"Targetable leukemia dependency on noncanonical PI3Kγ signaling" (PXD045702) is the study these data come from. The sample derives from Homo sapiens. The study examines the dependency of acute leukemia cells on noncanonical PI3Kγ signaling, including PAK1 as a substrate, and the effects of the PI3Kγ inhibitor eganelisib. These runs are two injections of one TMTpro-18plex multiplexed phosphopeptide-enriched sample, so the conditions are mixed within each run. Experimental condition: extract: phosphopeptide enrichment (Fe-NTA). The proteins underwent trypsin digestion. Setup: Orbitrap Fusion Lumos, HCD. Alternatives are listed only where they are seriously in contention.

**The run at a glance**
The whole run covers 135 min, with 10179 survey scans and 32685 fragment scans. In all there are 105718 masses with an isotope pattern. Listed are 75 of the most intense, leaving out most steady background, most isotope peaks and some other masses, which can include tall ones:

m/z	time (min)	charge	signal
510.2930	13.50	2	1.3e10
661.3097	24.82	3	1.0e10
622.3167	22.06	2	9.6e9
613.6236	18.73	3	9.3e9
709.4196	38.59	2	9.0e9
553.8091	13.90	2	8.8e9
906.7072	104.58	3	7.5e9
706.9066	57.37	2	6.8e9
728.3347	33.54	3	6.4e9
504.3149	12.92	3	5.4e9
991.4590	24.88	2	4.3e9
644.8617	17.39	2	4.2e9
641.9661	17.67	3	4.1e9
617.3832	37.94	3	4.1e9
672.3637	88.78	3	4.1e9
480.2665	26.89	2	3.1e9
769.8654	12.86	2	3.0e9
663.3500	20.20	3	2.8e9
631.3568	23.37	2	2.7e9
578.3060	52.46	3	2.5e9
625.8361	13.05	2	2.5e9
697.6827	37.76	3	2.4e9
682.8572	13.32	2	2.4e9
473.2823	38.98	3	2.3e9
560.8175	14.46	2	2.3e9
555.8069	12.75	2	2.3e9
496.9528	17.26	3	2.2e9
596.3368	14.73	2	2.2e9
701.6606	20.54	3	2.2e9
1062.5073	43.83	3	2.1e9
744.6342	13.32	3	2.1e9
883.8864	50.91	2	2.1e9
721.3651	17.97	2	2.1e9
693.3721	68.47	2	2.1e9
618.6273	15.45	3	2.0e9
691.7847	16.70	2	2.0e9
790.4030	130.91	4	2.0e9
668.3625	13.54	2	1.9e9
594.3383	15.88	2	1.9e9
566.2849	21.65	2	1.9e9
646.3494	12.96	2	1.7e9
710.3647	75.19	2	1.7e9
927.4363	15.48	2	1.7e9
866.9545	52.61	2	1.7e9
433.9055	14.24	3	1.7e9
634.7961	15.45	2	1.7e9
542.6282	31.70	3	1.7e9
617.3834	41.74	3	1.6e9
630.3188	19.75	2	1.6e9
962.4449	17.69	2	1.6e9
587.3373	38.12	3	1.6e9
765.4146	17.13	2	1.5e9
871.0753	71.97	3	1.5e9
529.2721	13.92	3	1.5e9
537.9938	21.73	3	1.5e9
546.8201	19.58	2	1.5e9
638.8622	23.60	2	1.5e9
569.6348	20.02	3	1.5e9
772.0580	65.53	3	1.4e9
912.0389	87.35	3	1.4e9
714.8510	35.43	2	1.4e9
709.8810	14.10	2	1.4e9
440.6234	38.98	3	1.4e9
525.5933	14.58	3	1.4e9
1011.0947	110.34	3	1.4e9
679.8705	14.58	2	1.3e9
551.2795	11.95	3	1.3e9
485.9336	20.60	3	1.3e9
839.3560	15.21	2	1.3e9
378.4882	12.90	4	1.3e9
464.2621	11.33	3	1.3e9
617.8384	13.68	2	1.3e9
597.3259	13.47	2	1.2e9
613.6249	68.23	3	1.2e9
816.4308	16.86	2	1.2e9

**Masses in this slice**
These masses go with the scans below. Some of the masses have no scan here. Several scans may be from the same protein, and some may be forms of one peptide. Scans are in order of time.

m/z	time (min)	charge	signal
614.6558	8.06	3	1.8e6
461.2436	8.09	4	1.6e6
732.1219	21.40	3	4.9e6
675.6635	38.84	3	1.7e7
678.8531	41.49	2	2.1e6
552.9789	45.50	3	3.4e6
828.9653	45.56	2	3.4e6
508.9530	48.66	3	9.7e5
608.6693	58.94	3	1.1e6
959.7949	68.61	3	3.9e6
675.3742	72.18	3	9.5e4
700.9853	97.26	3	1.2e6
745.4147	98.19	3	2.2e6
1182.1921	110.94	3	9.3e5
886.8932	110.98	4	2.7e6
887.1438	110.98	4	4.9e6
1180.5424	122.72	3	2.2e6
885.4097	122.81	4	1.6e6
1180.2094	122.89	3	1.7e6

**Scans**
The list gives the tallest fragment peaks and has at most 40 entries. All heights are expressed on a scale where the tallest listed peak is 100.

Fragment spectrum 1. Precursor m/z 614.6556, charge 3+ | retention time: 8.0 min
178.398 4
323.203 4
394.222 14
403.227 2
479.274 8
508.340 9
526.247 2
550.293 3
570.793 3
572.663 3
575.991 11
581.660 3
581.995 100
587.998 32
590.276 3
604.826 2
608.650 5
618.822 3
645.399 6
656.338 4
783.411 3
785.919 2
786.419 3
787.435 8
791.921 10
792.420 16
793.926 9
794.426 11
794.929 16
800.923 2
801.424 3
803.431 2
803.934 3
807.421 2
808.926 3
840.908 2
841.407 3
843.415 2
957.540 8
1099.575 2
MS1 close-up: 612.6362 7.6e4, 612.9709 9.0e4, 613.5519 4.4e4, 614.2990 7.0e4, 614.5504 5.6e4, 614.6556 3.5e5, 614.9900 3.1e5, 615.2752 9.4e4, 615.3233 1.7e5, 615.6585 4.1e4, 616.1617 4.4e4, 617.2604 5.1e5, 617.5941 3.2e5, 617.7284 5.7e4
Call: (tmtpro)-REQS(ph)PSQHGK(tmtpro)
Probability: 0.90
Protein: Calmodulin-regulated spectrin-associated protein 1 (CAMSAP1, Q5T5Y3)
Annotated peaks:
ion	m/z
precursor-H3PO4³⁺	581.995
b4-H3PO4²⁺	394.222
y2	508.340
b4-H3PO4	787.435
y6	957.540
y6²⁺	479.274
y3	645.399
precursor-H2O³⁺	608.650
y3²⁺	323.203
b8-H3PO4²⁺	618.822
b7-H3PO4²⁺	550.293
b7-H2O²⁺	590.276
b7-H3PO4	1099.575
b6-H2O²⁺	526.247

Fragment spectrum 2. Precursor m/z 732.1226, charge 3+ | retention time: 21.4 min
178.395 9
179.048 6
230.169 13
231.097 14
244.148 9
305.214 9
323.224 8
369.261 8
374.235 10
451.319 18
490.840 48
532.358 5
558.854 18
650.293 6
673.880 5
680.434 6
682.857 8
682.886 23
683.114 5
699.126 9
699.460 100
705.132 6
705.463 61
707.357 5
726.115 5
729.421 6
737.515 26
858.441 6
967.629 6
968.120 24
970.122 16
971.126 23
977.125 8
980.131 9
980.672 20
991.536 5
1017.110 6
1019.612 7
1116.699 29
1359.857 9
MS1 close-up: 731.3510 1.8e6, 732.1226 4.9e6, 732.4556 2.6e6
Call: (tmtpro)-K(tmtpro)PAGAT(ph)PK(tmtpro)K(tmtpro)
Probability: 0.95
Protein: Histone H1.5 (H1-5, P16401)
Annotated peaks:
ion	m/z
precursor-H3PO4³⁺	699.460
y3²⁺	490.840
b6-H3PO4	1116.699
b1	737.515
y3	980.672
y1	451.319
b6-H3PO4²⁺	558.854
y8-H3PO4	1359.857
cleaved tag	305.214
b1²⁺	369.261
y8-H3PO4²⁺	680.434
y8²⁺	729.421
y4-H3PO4²⁺	532.358
precursor-H2O³⁺	726.115

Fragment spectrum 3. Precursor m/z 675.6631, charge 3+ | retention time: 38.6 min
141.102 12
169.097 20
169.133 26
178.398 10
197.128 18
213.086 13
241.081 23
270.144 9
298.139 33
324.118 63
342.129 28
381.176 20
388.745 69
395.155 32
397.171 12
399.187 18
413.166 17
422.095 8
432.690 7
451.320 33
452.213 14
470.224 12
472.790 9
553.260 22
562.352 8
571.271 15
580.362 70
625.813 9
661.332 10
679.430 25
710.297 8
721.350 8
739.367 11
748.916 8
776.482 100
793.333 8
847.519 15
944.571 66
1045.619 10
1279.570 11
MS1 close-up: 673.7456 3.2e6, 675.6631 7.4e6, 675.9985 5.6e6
Call: (ac)-S(ph)ETAPAETATPAPVEK(tmtpro)
Probability: 0.90
Other contenders: (ac)-SET(ph)APAETATPAPVEK(tmtpro) [0.05]
Too few site-determining ions to place the modification firmly.
Protein: Histone H1.5 (H1-5, P16401)
Annotated peaks, taking the likeliest candidate:
ion	m/z
y4	776.482
y2	580.362
y4²⁺	388.745
y6	944.571
int. PAE	298.139
y1	451.320
b3-H3PO4	342.129
int. PV-CO	169.133
y3	679.430
b2-H3PO4	241.081
int. AP	169.097
int. PV	197.128
int. ETAP	399.187
b4-H3PO4	413.166
int. PAETAT	571.271
y5	847.519
int. PAETA	470.224
int. AP-CO	141.102
y7	1045.619
int. TAP	270.144
y6²⁺	472.790
y12-H2O²⁺	748.916
y2-H2O	562.352
b7-H3PO4	710.297
b3-H2O	422.095

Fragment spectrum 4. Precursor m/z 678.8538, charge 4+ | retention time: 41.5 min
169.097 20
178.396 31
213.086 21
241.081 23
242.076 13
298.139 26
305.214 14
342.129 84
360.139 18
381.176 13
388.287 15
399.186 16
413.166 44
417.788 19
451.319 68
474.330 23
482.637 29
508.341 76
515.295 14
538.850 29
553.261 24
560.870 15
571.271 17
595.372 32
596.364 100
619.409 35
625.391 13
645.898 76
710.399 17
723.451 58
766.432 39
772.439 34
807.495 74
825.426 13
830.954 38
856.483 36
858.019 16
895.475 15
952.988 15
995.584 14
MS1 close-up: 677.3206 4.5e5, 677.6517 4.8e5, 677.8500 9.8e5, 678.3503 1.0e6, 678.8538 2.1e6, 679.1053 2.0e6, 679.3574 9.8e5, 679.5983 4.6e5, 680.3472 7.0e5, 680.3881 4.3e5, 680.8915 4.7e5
Call: (ac)-SETAPAETATPAPVEK(tmtpro)S(ph)PAK(tmtpro)
Probability: 0.90
Protein: Histone H1.5 (H1-5, P16401)
Annotated peaks:
ion	m/z
b3-H2O	342.129
y10-H3PO4²⁺	807.495
y1	451.319
y8-H3PO4²⁺	723.451
b4-H2O	413.166
y10²⁺	856.483
y3	619.409
y8²⁺	772.439
int. PAE	298.139
b2-H2O	241.081
int. AP	169.097
b3	360.139
int. PAETAT	571.271
y11-H3PO4²⁺	858.019
int. ETAP	399.186
y5-H3PO4²⁺	560.870
cleaved tag	305.214
y8³⁺	515.295
y6-H3PO4²⁺	625.391

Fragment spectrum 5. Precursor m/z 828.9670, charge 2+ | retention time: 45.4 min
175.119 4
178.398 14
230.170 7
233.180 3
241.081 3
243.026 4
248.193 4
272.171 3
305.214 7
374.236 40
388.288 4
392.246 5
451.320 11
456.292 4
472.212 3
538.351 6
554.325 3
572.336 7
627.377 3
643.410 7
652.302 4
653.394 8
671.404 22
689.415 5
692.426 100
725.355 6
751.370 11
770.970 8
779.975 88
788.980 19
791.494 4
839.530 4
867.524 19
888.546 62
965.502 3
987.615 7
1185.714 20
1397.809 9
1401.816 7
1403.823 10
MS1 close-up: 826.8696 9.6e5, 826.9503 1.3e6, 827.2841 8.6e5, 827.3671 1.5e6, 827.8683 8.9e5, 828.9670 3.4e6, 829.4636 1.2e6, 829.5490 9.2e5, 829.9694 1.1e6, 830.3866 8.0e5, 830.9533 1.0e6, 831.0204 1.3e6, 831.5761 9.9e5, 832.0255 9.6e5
Call: (tmtpro)-S(ph)PTVPVPGSK(tmtpro)
Probability: 0.99
Protein: Calmodulin-regulated spectrin-associated protein 1 (CAMSAP1, Q5T5Y3)
Annotated peaks:
ion	m/z
y4	692.426
precursor-H3PO4²⁺	779.975
y6	888.546
b4-H3PO4	671.404
y9	1185.714
b6-H3PO4	867.524
y1	451.320
b4-H2O	751.370
b3-H3PO4	572.336
cleaved tag	305.214
y7	987.615
y2	538.351
b3-H2O	652.302
y5	791.494
b6	965.502
b1	472.212

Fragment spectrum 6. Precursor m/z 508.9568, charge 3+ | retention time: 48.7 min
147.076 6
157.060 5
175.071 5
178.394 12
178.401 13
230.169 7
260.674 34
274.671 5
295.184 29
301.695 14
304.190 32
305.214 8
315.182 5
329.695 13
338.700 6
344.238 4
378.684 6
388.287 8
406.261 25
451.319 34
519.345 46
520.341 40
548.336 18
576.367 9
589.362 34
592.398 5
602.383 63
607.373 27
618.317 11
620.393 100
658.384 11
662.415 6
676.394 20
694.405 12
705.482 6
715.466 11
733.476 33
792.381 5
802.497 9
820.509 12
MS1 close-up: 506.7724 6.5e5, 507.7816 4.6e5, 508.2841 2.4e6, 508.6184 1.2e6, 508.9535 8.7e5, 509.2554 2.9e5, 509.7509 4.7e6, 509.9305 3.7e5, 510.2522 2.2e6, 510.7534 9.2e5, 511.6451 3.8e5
Call: (tmtpro)-TLTLSSS(ph)K(tmtpro)
Probability: 0.99
Protein: Calmodulin-regulated spectrin-associated protein 1 (CAMSAP1, Q5T5Y3)
Annotated peaks:
ion	m/z
b3	620.393
b3-H2O	602.383
b2	519.345
y2-H3PO4	520.341
y1	451.319
y2-H3PO4²⁺	260.674
b4	733.476
y3-H3PO4²⁺	304.190
y3-H3PO4	607.373
b1	406.261
b5	820.509
y4-H3PO4	694.405
y2	618.317
b4-H2O	715.466
b5-H2O	802.497
cleaved tag	305.214
a4	705.482
int. SS-CO	147.076
a3	592.398
y4	792.381
int. SS-H2O	157.060
int. SS	175.071

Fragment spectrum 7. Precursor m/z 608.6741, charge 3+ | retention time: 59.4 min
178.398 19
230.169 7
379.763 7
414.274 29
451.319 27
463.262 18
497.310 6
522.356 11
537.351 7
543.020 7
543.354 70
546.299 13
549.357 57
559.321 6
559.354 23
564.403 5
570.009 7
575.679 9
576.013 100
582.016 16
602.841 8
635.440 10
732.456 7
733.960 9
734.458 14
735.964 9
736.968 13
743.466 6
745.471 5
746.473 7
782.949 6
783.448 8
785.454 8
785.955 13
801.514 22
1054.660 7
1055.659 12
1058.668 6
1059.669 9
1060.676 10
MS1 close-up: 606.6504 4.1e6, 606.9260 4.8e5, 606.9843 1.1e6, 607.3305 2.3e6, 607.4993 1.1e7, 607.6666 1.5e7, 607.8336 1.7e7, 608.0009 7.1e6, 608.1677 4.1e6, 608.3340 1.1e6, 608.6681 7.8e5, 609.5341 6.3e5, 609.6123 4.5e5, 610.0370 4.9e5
Call: (tmtpro)-ALIRS(ph)PS(ph)LAK(tmtpro)
Probability: 0.99
Protein: Low density lipoprotein receptor adapter protein 1 (LDLRAP1, Q5SW96)
Annotated peaks:
ion	m/z
precursor-H3PO4³⁺	576.013
b5-H3PO4²⁺	414.274
y1	451.319
y5-H3PO4	801.514
b5²⁺	463.262
b7-H3PO4²⁺	546.299
y2	522.356
y3	635.440
b8-H3PO4²⁺	602.841
b4²⁺	379.763

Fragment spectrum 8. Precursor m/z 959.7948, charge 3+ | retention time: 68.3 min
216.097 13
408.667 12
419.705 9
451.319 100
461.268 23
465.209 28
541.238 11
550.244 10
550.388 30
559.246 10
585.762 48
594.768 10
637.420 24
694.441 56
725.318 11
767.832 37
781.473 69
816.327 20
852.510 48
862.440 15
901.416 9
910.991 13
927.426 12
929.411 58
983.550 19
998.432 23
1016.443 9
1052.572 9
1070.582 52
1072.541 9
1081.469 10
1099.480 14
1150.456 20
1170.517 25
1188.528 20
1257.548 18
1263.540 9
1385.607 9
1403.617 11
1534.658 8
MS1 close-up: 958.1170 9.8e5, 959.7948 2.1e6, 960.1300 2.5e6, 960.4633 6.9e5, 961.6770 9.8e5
Call: (tmtpro)-SS(ph)PC(cam)LSTASQMSSVSMASGSVK(tmtpro)
Probability: 0.70
Other contenders: (tmtpro)-S(ph)SPC(cam)LSTASQMSSVSMASGSVK(tmtpro) [0.25]
Too few site-determining ions to place the modification firmly.
Protein: Calmodulin-regulated spectrin-associated protein 1 (CAMSAP1, Q5T5Y3)
Annotated peaks, taking the likeliest candidate:
ion	m/z
y1	451.319
y5	781.473
b5	929.411
y4	694.441
y8	1070.582
y6	852.510
y2	550.388
b8-H2O	1170.517
y3	637.420
b6-H2O	998.432
b2-H3PO4	461.268
b8	1188.528
b4	816.327
y7	983.550
b9-H2O	1257.548
b7-H2O	1099.480
int. SQ	216.097
b2-H2O	541.238
b10	1403.617
b2	559.246
b6	1016.443
b10-H2O	1385.607
y8-H2O	1052.572
a5	901.416
b11	1534.658

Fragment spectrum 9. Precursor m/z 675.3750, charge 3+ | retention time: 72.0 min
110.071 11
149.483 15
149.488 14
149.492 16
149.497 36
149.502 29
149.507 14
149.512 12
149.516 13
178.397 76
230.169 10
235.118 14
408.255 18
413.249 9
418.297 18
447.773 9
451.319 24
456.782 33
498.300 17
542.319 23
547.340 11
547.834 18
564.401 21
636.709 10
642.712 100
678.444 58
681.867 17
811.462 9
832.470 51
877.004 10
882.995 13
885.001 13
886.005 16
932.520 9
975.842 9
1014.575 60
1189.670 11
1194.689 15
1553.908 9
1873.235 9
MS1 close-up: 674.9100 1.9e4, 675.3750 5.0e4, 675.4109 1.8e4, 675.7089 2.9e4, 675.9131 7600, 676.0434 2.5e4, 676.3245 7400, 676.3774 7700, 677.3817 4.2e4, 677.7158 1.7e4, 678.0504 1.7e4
Call: (tmtpro)-IELGDVT(ph)PHNIK(tmtpro)
Probability: 0.99
Protein: N-alpha-acetyltransferase 50 (NAA50, Q9GZZ1)
Annotated peaks:
ion	m/z
precursor-H3PO4³⁺	642.712
b7-H3PO4	1014.575
y3	678.444
b5	832.470
y5²⁺	456.782
y1	451.319
y2	564.401
b1	418.297
y7-H3PO4²⁺	547.834
y4²⁺	408.255
b10-H3PO4²⁺	681.867
y6-H3PO4²⁺	498.300
int. PH	235.118
b2	547.340
immonium H	110.071

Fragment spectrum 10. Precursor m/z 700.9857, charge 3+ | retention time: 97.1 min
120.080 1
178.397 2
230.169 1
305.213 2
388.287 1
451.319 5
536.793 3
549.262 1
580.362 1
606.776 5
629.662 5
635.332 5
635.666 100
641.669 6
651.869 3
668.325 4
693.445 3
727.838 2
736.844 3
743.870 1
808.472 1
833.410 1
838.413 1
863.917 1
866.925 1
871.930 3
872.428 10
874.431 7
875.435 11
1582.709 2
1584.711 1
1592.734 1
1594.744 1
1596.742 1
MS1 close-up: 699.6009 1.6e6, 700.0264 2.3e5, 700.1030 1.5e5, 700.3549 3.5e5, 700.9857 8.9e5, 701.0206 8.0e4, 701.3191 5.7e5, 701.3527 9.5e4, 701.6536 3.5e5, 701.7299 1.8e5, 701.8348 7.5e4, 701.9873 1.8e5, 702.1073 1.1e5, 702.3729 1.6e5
Call: unidentified

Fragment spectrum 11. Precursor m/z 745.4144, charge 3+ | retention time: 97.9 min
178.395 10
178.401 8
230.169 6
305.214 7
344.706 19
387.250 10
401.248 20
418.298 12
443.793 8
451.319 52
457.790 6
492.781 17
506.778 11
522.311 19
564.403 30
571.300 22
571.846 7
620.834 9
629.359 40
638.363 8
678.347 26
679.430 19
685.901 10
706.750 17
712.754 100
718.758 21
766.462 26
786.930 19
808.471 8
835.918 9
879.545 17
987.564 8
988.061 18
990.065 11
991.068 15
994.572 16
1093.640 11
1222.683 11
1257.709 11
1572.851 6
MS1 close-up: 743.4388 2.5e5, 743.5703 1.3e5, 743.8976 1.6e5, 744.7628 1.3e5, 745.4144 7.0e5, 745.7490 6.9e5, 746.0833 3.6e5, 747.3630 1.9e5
Call: (tmtpro)-SRAS(ph)LIEVDLSDLK(tmtpro)
Probability: 0.55
Other contenders: (tmtpro)-S(ph)RASLIEVDLSDLK(tmtpro) [0.40]
Too few site-determining ions to place the modification firmly.
Protein: Calmodulin-regulated spectrin-associated protein 1 (CAMSAP1, Q5T5Y3)
Annotated peaks, taking the likeliest candidate:
ion	m/z
precursor-H3PO4³⁺	712.754
y1	451.319
b9-H3PO4²⁺	629.359
y2	564.403
y4	766.462
b9²⁺	678.347
b7²⁺	571.300
b5-H3PO4²⁺	401.248
b7-H3PO4²⁺	522.311
b12-H3PO4²⁺	786.930
b4-H3PO4²⁺	344.706
y3	679.430
y5	879.545
y6	994.572
b6²⁺	506.778
y7	1093.640
y8	1222.683
b9-H3PO4	1257.709
b10-H3PO4²⁺	685.901
b8²⁺	620.834
b12²⁺	835.918
b8-H3PO4²⁺	571.846
cleaved tag	305.214
b12-H3PO4	1572.851
b6-H3PO4²⁺	457.790

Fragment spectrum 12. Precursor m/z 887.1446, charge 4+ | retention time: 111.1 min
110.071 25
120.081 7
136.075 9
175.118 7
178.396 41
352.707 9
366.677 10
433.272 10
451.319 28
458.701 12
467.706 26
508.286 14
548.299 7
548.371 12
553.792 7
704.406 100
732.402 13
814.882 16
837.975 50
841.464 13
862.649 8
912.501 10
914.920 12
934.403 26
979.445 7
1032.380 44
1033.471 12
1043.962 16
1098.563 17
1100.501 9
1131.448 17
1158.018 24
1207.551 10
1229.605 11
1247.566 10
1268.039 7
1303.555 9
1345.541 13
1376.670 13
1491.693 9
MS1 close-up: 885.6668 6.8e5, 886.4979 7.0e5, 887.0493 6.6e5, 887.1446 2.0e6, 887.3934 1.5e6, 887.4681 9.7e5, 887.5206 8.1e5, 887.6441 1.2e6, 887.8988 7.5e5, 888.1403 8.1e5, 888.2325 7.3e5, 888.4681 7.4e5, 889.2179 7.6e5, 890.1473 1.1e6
Call: (tmtpro)-QDS(ph)DSDVVDIEEAEHDFMGEAHPVVFSR at M+1
Probability: 0.95
Protein: Calmodulin-regulated spectrin-associated protein 1 (CAMSAP1, Q5T5Y3)
Annotated peaks:
ion	m/z
y6	704.406
b6	1032.380
b6-H3PO4	934.403
immonium H	110.071
y20²⁺	1158.018
b7	1131.448
y10	1098.563
y14²⁺	814.882
y18²⁺	1043.962
y4	508.286
y12	1376.670
b9	1345.541
y7	841.464
b7-H3PO4	1033.471
y16²⁺	914.920
y11	1229.605
y21²⁺	1207.551
b1	433.272
b9-H3PO4	1247.566
y8	912.501
y6²⁺	352.707
y19²⁺	1100.501
y13	1491.693
b21-H3PO4²⁺	1303.555
y1	175.118
b2	548.299
immonium F	120.081
y17²⁺	979.445
b20-H3PO4²⁺	1268.039

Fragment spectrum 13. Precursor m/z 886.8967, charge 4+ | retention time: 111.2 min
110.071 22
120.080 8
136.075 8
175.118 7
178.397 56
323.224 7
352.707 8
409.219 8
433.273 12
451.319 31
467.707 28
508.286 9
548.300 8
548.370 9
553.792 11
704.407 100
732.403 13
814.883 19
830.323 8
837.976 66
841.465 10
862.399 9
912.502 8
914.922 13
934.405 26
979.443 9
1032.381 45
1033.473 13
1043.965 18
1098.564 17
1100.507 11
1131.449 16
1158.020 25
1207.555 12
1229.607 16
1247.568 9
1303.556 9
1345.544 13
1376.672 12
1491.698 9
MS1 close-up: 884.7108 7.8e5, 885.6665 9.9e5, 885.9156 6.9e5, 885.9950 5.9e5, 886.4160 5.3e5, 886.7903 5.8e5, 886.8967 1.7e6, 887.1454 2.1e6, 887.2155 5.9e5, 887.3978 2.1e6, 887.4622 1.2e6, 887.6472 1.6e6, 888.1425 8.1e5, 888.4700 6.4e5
Call: (tmtpro)-QDS(ph)DSDVVDIEEAEHDFMGEAHPVVFSR
Probability: 0.98
Protein: Calmodulin-regulated spectrin-associated protein 1 (CAMSAP1, Q5T5Y3)
Annotated peaks:
ion	m/z
y6	704.407
b6	1032.381
b6-H3PO4	934.405
y20²⁺	1158.020
immonium H	110.071
y14²⁺	814.883
y18²⁺	1043.965
y10	1098.564
y11	1229.607
b7	1131.449
b7-H3PO4	1033.473
b9	1345.544
y16²⁺	914.922
y21²⁺	1207.555
y12	1376.672
b1	433.273
y19²⁺	1100.507
y7	841.465
y17²⁺	979.443
b9-H3PO4	1247.568
y13	1491.698
y4	508.286
b21-H3PO4²⁺	1303.556
precursor-H3PO4⁴⁺	862.399
immonium F	120.080
y3	409.219
y8	912.502
y6²⁺	352.707
b2	548.300
b4	830.323
y1	175.118

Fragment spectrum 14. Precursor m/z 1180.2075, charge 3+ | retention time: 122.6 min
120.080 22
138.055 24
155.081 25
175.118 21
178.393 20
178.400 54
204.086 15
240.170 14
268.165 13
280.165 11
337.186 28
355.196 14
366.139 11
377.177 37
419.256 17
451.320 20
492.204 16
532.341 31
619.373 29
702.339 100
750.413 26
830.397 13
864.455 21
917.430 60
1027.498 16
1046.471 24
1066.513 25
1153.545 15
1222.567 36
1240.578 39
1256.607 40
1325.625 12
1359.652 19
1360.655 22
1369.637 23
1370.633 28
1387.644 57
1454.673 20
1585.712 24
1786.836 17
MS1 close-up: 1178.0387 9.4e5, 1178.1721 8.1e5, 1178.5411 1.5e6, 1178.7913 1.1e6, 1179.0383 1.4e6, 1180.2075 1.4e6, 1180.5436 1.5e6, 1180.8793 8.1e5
Call: (tmtpro)-NISMNSDSSFPGISIMES(ph)PLESQPLDSDR at M+1
Probability: 0.99
Protein: Serine/threonine-protein kinase greatwall (MASTL, Q96GX5)
Annotated peaks:
ion	m/z
y6	702.339
y8	917.430
b10	1387.644
y11	1256.607
b9	1240.578
y3	377.177
b9-H2O	1222.567
b2	532.341
b3	619.373
b10-H2O iso1	1370.633
b4	750.413
b7	1066.513
int. PG	155.081
y9	1046.471
y14-H3PO4	1585.712
b10-H2O	1369.637
immonium F	120.080
a10 iso1	1360.655
y1	175.118
b5	864.455
y13-H3PO4	1454.673
a10	1359.652
b1	419.256
y4	492.204
b8	1153.545
int. PGIS	355.196
y7	830.397
int. PGI	268.165
y12-H3PO4	1325.625

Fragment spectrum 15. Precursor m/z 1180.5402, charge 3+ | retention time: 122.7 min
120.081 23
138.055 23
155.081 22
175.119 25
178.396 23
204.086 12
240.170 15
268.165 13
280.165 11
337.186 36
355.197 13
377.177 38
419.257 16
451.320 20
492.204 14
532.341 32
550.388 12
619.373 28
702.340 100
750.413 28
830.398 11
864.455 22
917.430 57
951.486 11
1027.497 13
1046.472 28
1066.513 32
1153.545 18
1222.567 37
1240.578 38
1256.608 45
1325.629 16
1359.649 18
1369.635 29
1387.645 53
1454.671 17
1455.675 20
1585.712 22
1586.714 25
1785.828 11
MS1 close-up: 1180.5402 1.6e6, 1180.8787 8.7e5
Call: (tmtpro)-NISMNSDSSFPGISIMES(ph)PLESQPLDSDR at M+2
Probability: 0.99
Protein: Serine/threonine-protein kinase greatwall (MASTL, Q96GX5)
Annotated peaks:
ion	m/z
y6	702.340
y8	917.430
b10	1387.645
y11	1256.608
b9	1240.578
y3	377.177
b9-H2O	1222.567
b7	1066.513
b2	532.341
b10-H2O	1369.635
y9	1046.472
b3	619.373
b4	750.413
y1	175.119
y14-H3PO4 iso1	1586.714
immonium F	120.081
y14-H3PO4	1585.712
b5	864.455
int. PG	155.081
y13-H3PO4 iso1	1455.675
b8	1153.545
a10	1359.649
y13-H3PO4	1454.671
b1	419.257
y12-H3PO4	1325.629
y4	492.204
int. PGI	268.165
int. PGIS	355.197
y7	830.398
b6	951.486
y16-H3PO4	1785.828

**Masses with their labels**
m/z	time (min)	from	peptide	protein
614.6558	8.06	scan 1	(tmtpro)-REQS(ph)PSQHGK(tmtpro)	CAMSAP1
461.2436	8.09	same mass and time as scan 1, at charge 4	(tmtpro)-REQS(ph)PSQHGK(tmtpro)	CAMSAP1
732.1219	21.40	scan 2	(tmtpro)-K(tmtpro)PAGAT(ph)PK(tmtpro)K(tmtpro)	H1-5
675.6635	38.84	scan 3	(ac)-S(ph)ETAPAETATPAPVEK(tmtpro) (site uncertain)	H1-5
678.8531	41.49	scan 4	(ac)-SETAPAETATPAPVEK(tmtpro)S(ph)PAK(tmtpro)	H1-5
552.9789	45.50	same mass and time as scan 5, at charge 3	(tmtpro)-S(ph)PTVPVPGSK(tmtpro)	CAMSAP1
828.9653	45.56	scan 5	(tmtpro)-S(ph)PTVPVPGSK(tmtpro)	CAMSAP1
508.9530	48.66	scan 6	(tmtpro)-TLTLSSS(ph)K(tmtpro)	CAMSAP1
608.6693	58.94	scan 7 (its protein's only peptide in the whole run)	(tmtpro)-ALIRS(ph)PS(ph)LAK(tmtpro)	LDLRAP1 (rests on one peptide)
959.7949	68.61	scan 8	(tmtpro)-SS(ph)PC(cam)LSTASQMSSVSMASGSVK(tmtpro) (site uncertain)	CAMSAP1
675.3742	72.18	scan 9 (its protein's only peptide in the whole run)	(tmtpro)-IELGDVT(ph)PHNIK(tmtpro)	NAA50 (rests on one peptide)
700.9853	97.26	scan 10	unknown	-
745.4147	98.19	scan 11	(tmtpro)-SRAS(ph)LIEVDLSDLK(tmtpro) (site uncertain)	CAMSAP1
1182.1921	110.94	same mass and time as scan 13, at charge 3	(tmtpro)-QDS(ph)DSDVVDIEEAEHDFMGEAHPVVFSR	CAMSAP1
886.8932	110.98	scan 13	(tmtpro)-QDS(ph)DSDVVDIEEAEHDFMGEAHPVVFSR	CAMSAP1
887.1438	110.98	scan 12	(tmtpro)-QDS(ph)DSDVVDIEEAEHDFMGEAHPVVFSR at M+1	CAMSAP1
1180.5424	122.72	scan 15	(tmtpro)-NISMNSDSSFPGISIMES(ph)PLESQPLDSDR at M+2	MASTL
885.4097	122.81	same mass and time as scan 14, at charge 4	(tmtpro)-NISMNSDSSFPGISIMES(ph)PLESQPLDSDR at M+1	MASTL
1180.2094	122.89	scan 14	(tmtpro)-NISMNSDSSFPGISIMES(ph)PLESQPLDSDR at M+1	MASTL

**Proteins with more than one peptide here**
- Scans 1, 5, 6, 8, 11, 12 and 13: 6 peptides of Calmodulin-regulated spectrin-associated protein 1 (CAMSAP1, Q5T5Y3). These scans cover residues 736-763, 792-813, 859-868, 1052-1061, 1179-1186 and 1229-1242 of its 1602 residues.
- Scans 2, 3 and 4: 3 peptides of Histone H1.5 (H1-5, P16401). These scans cover residues 2-21 and 133-141 of its 226 residues.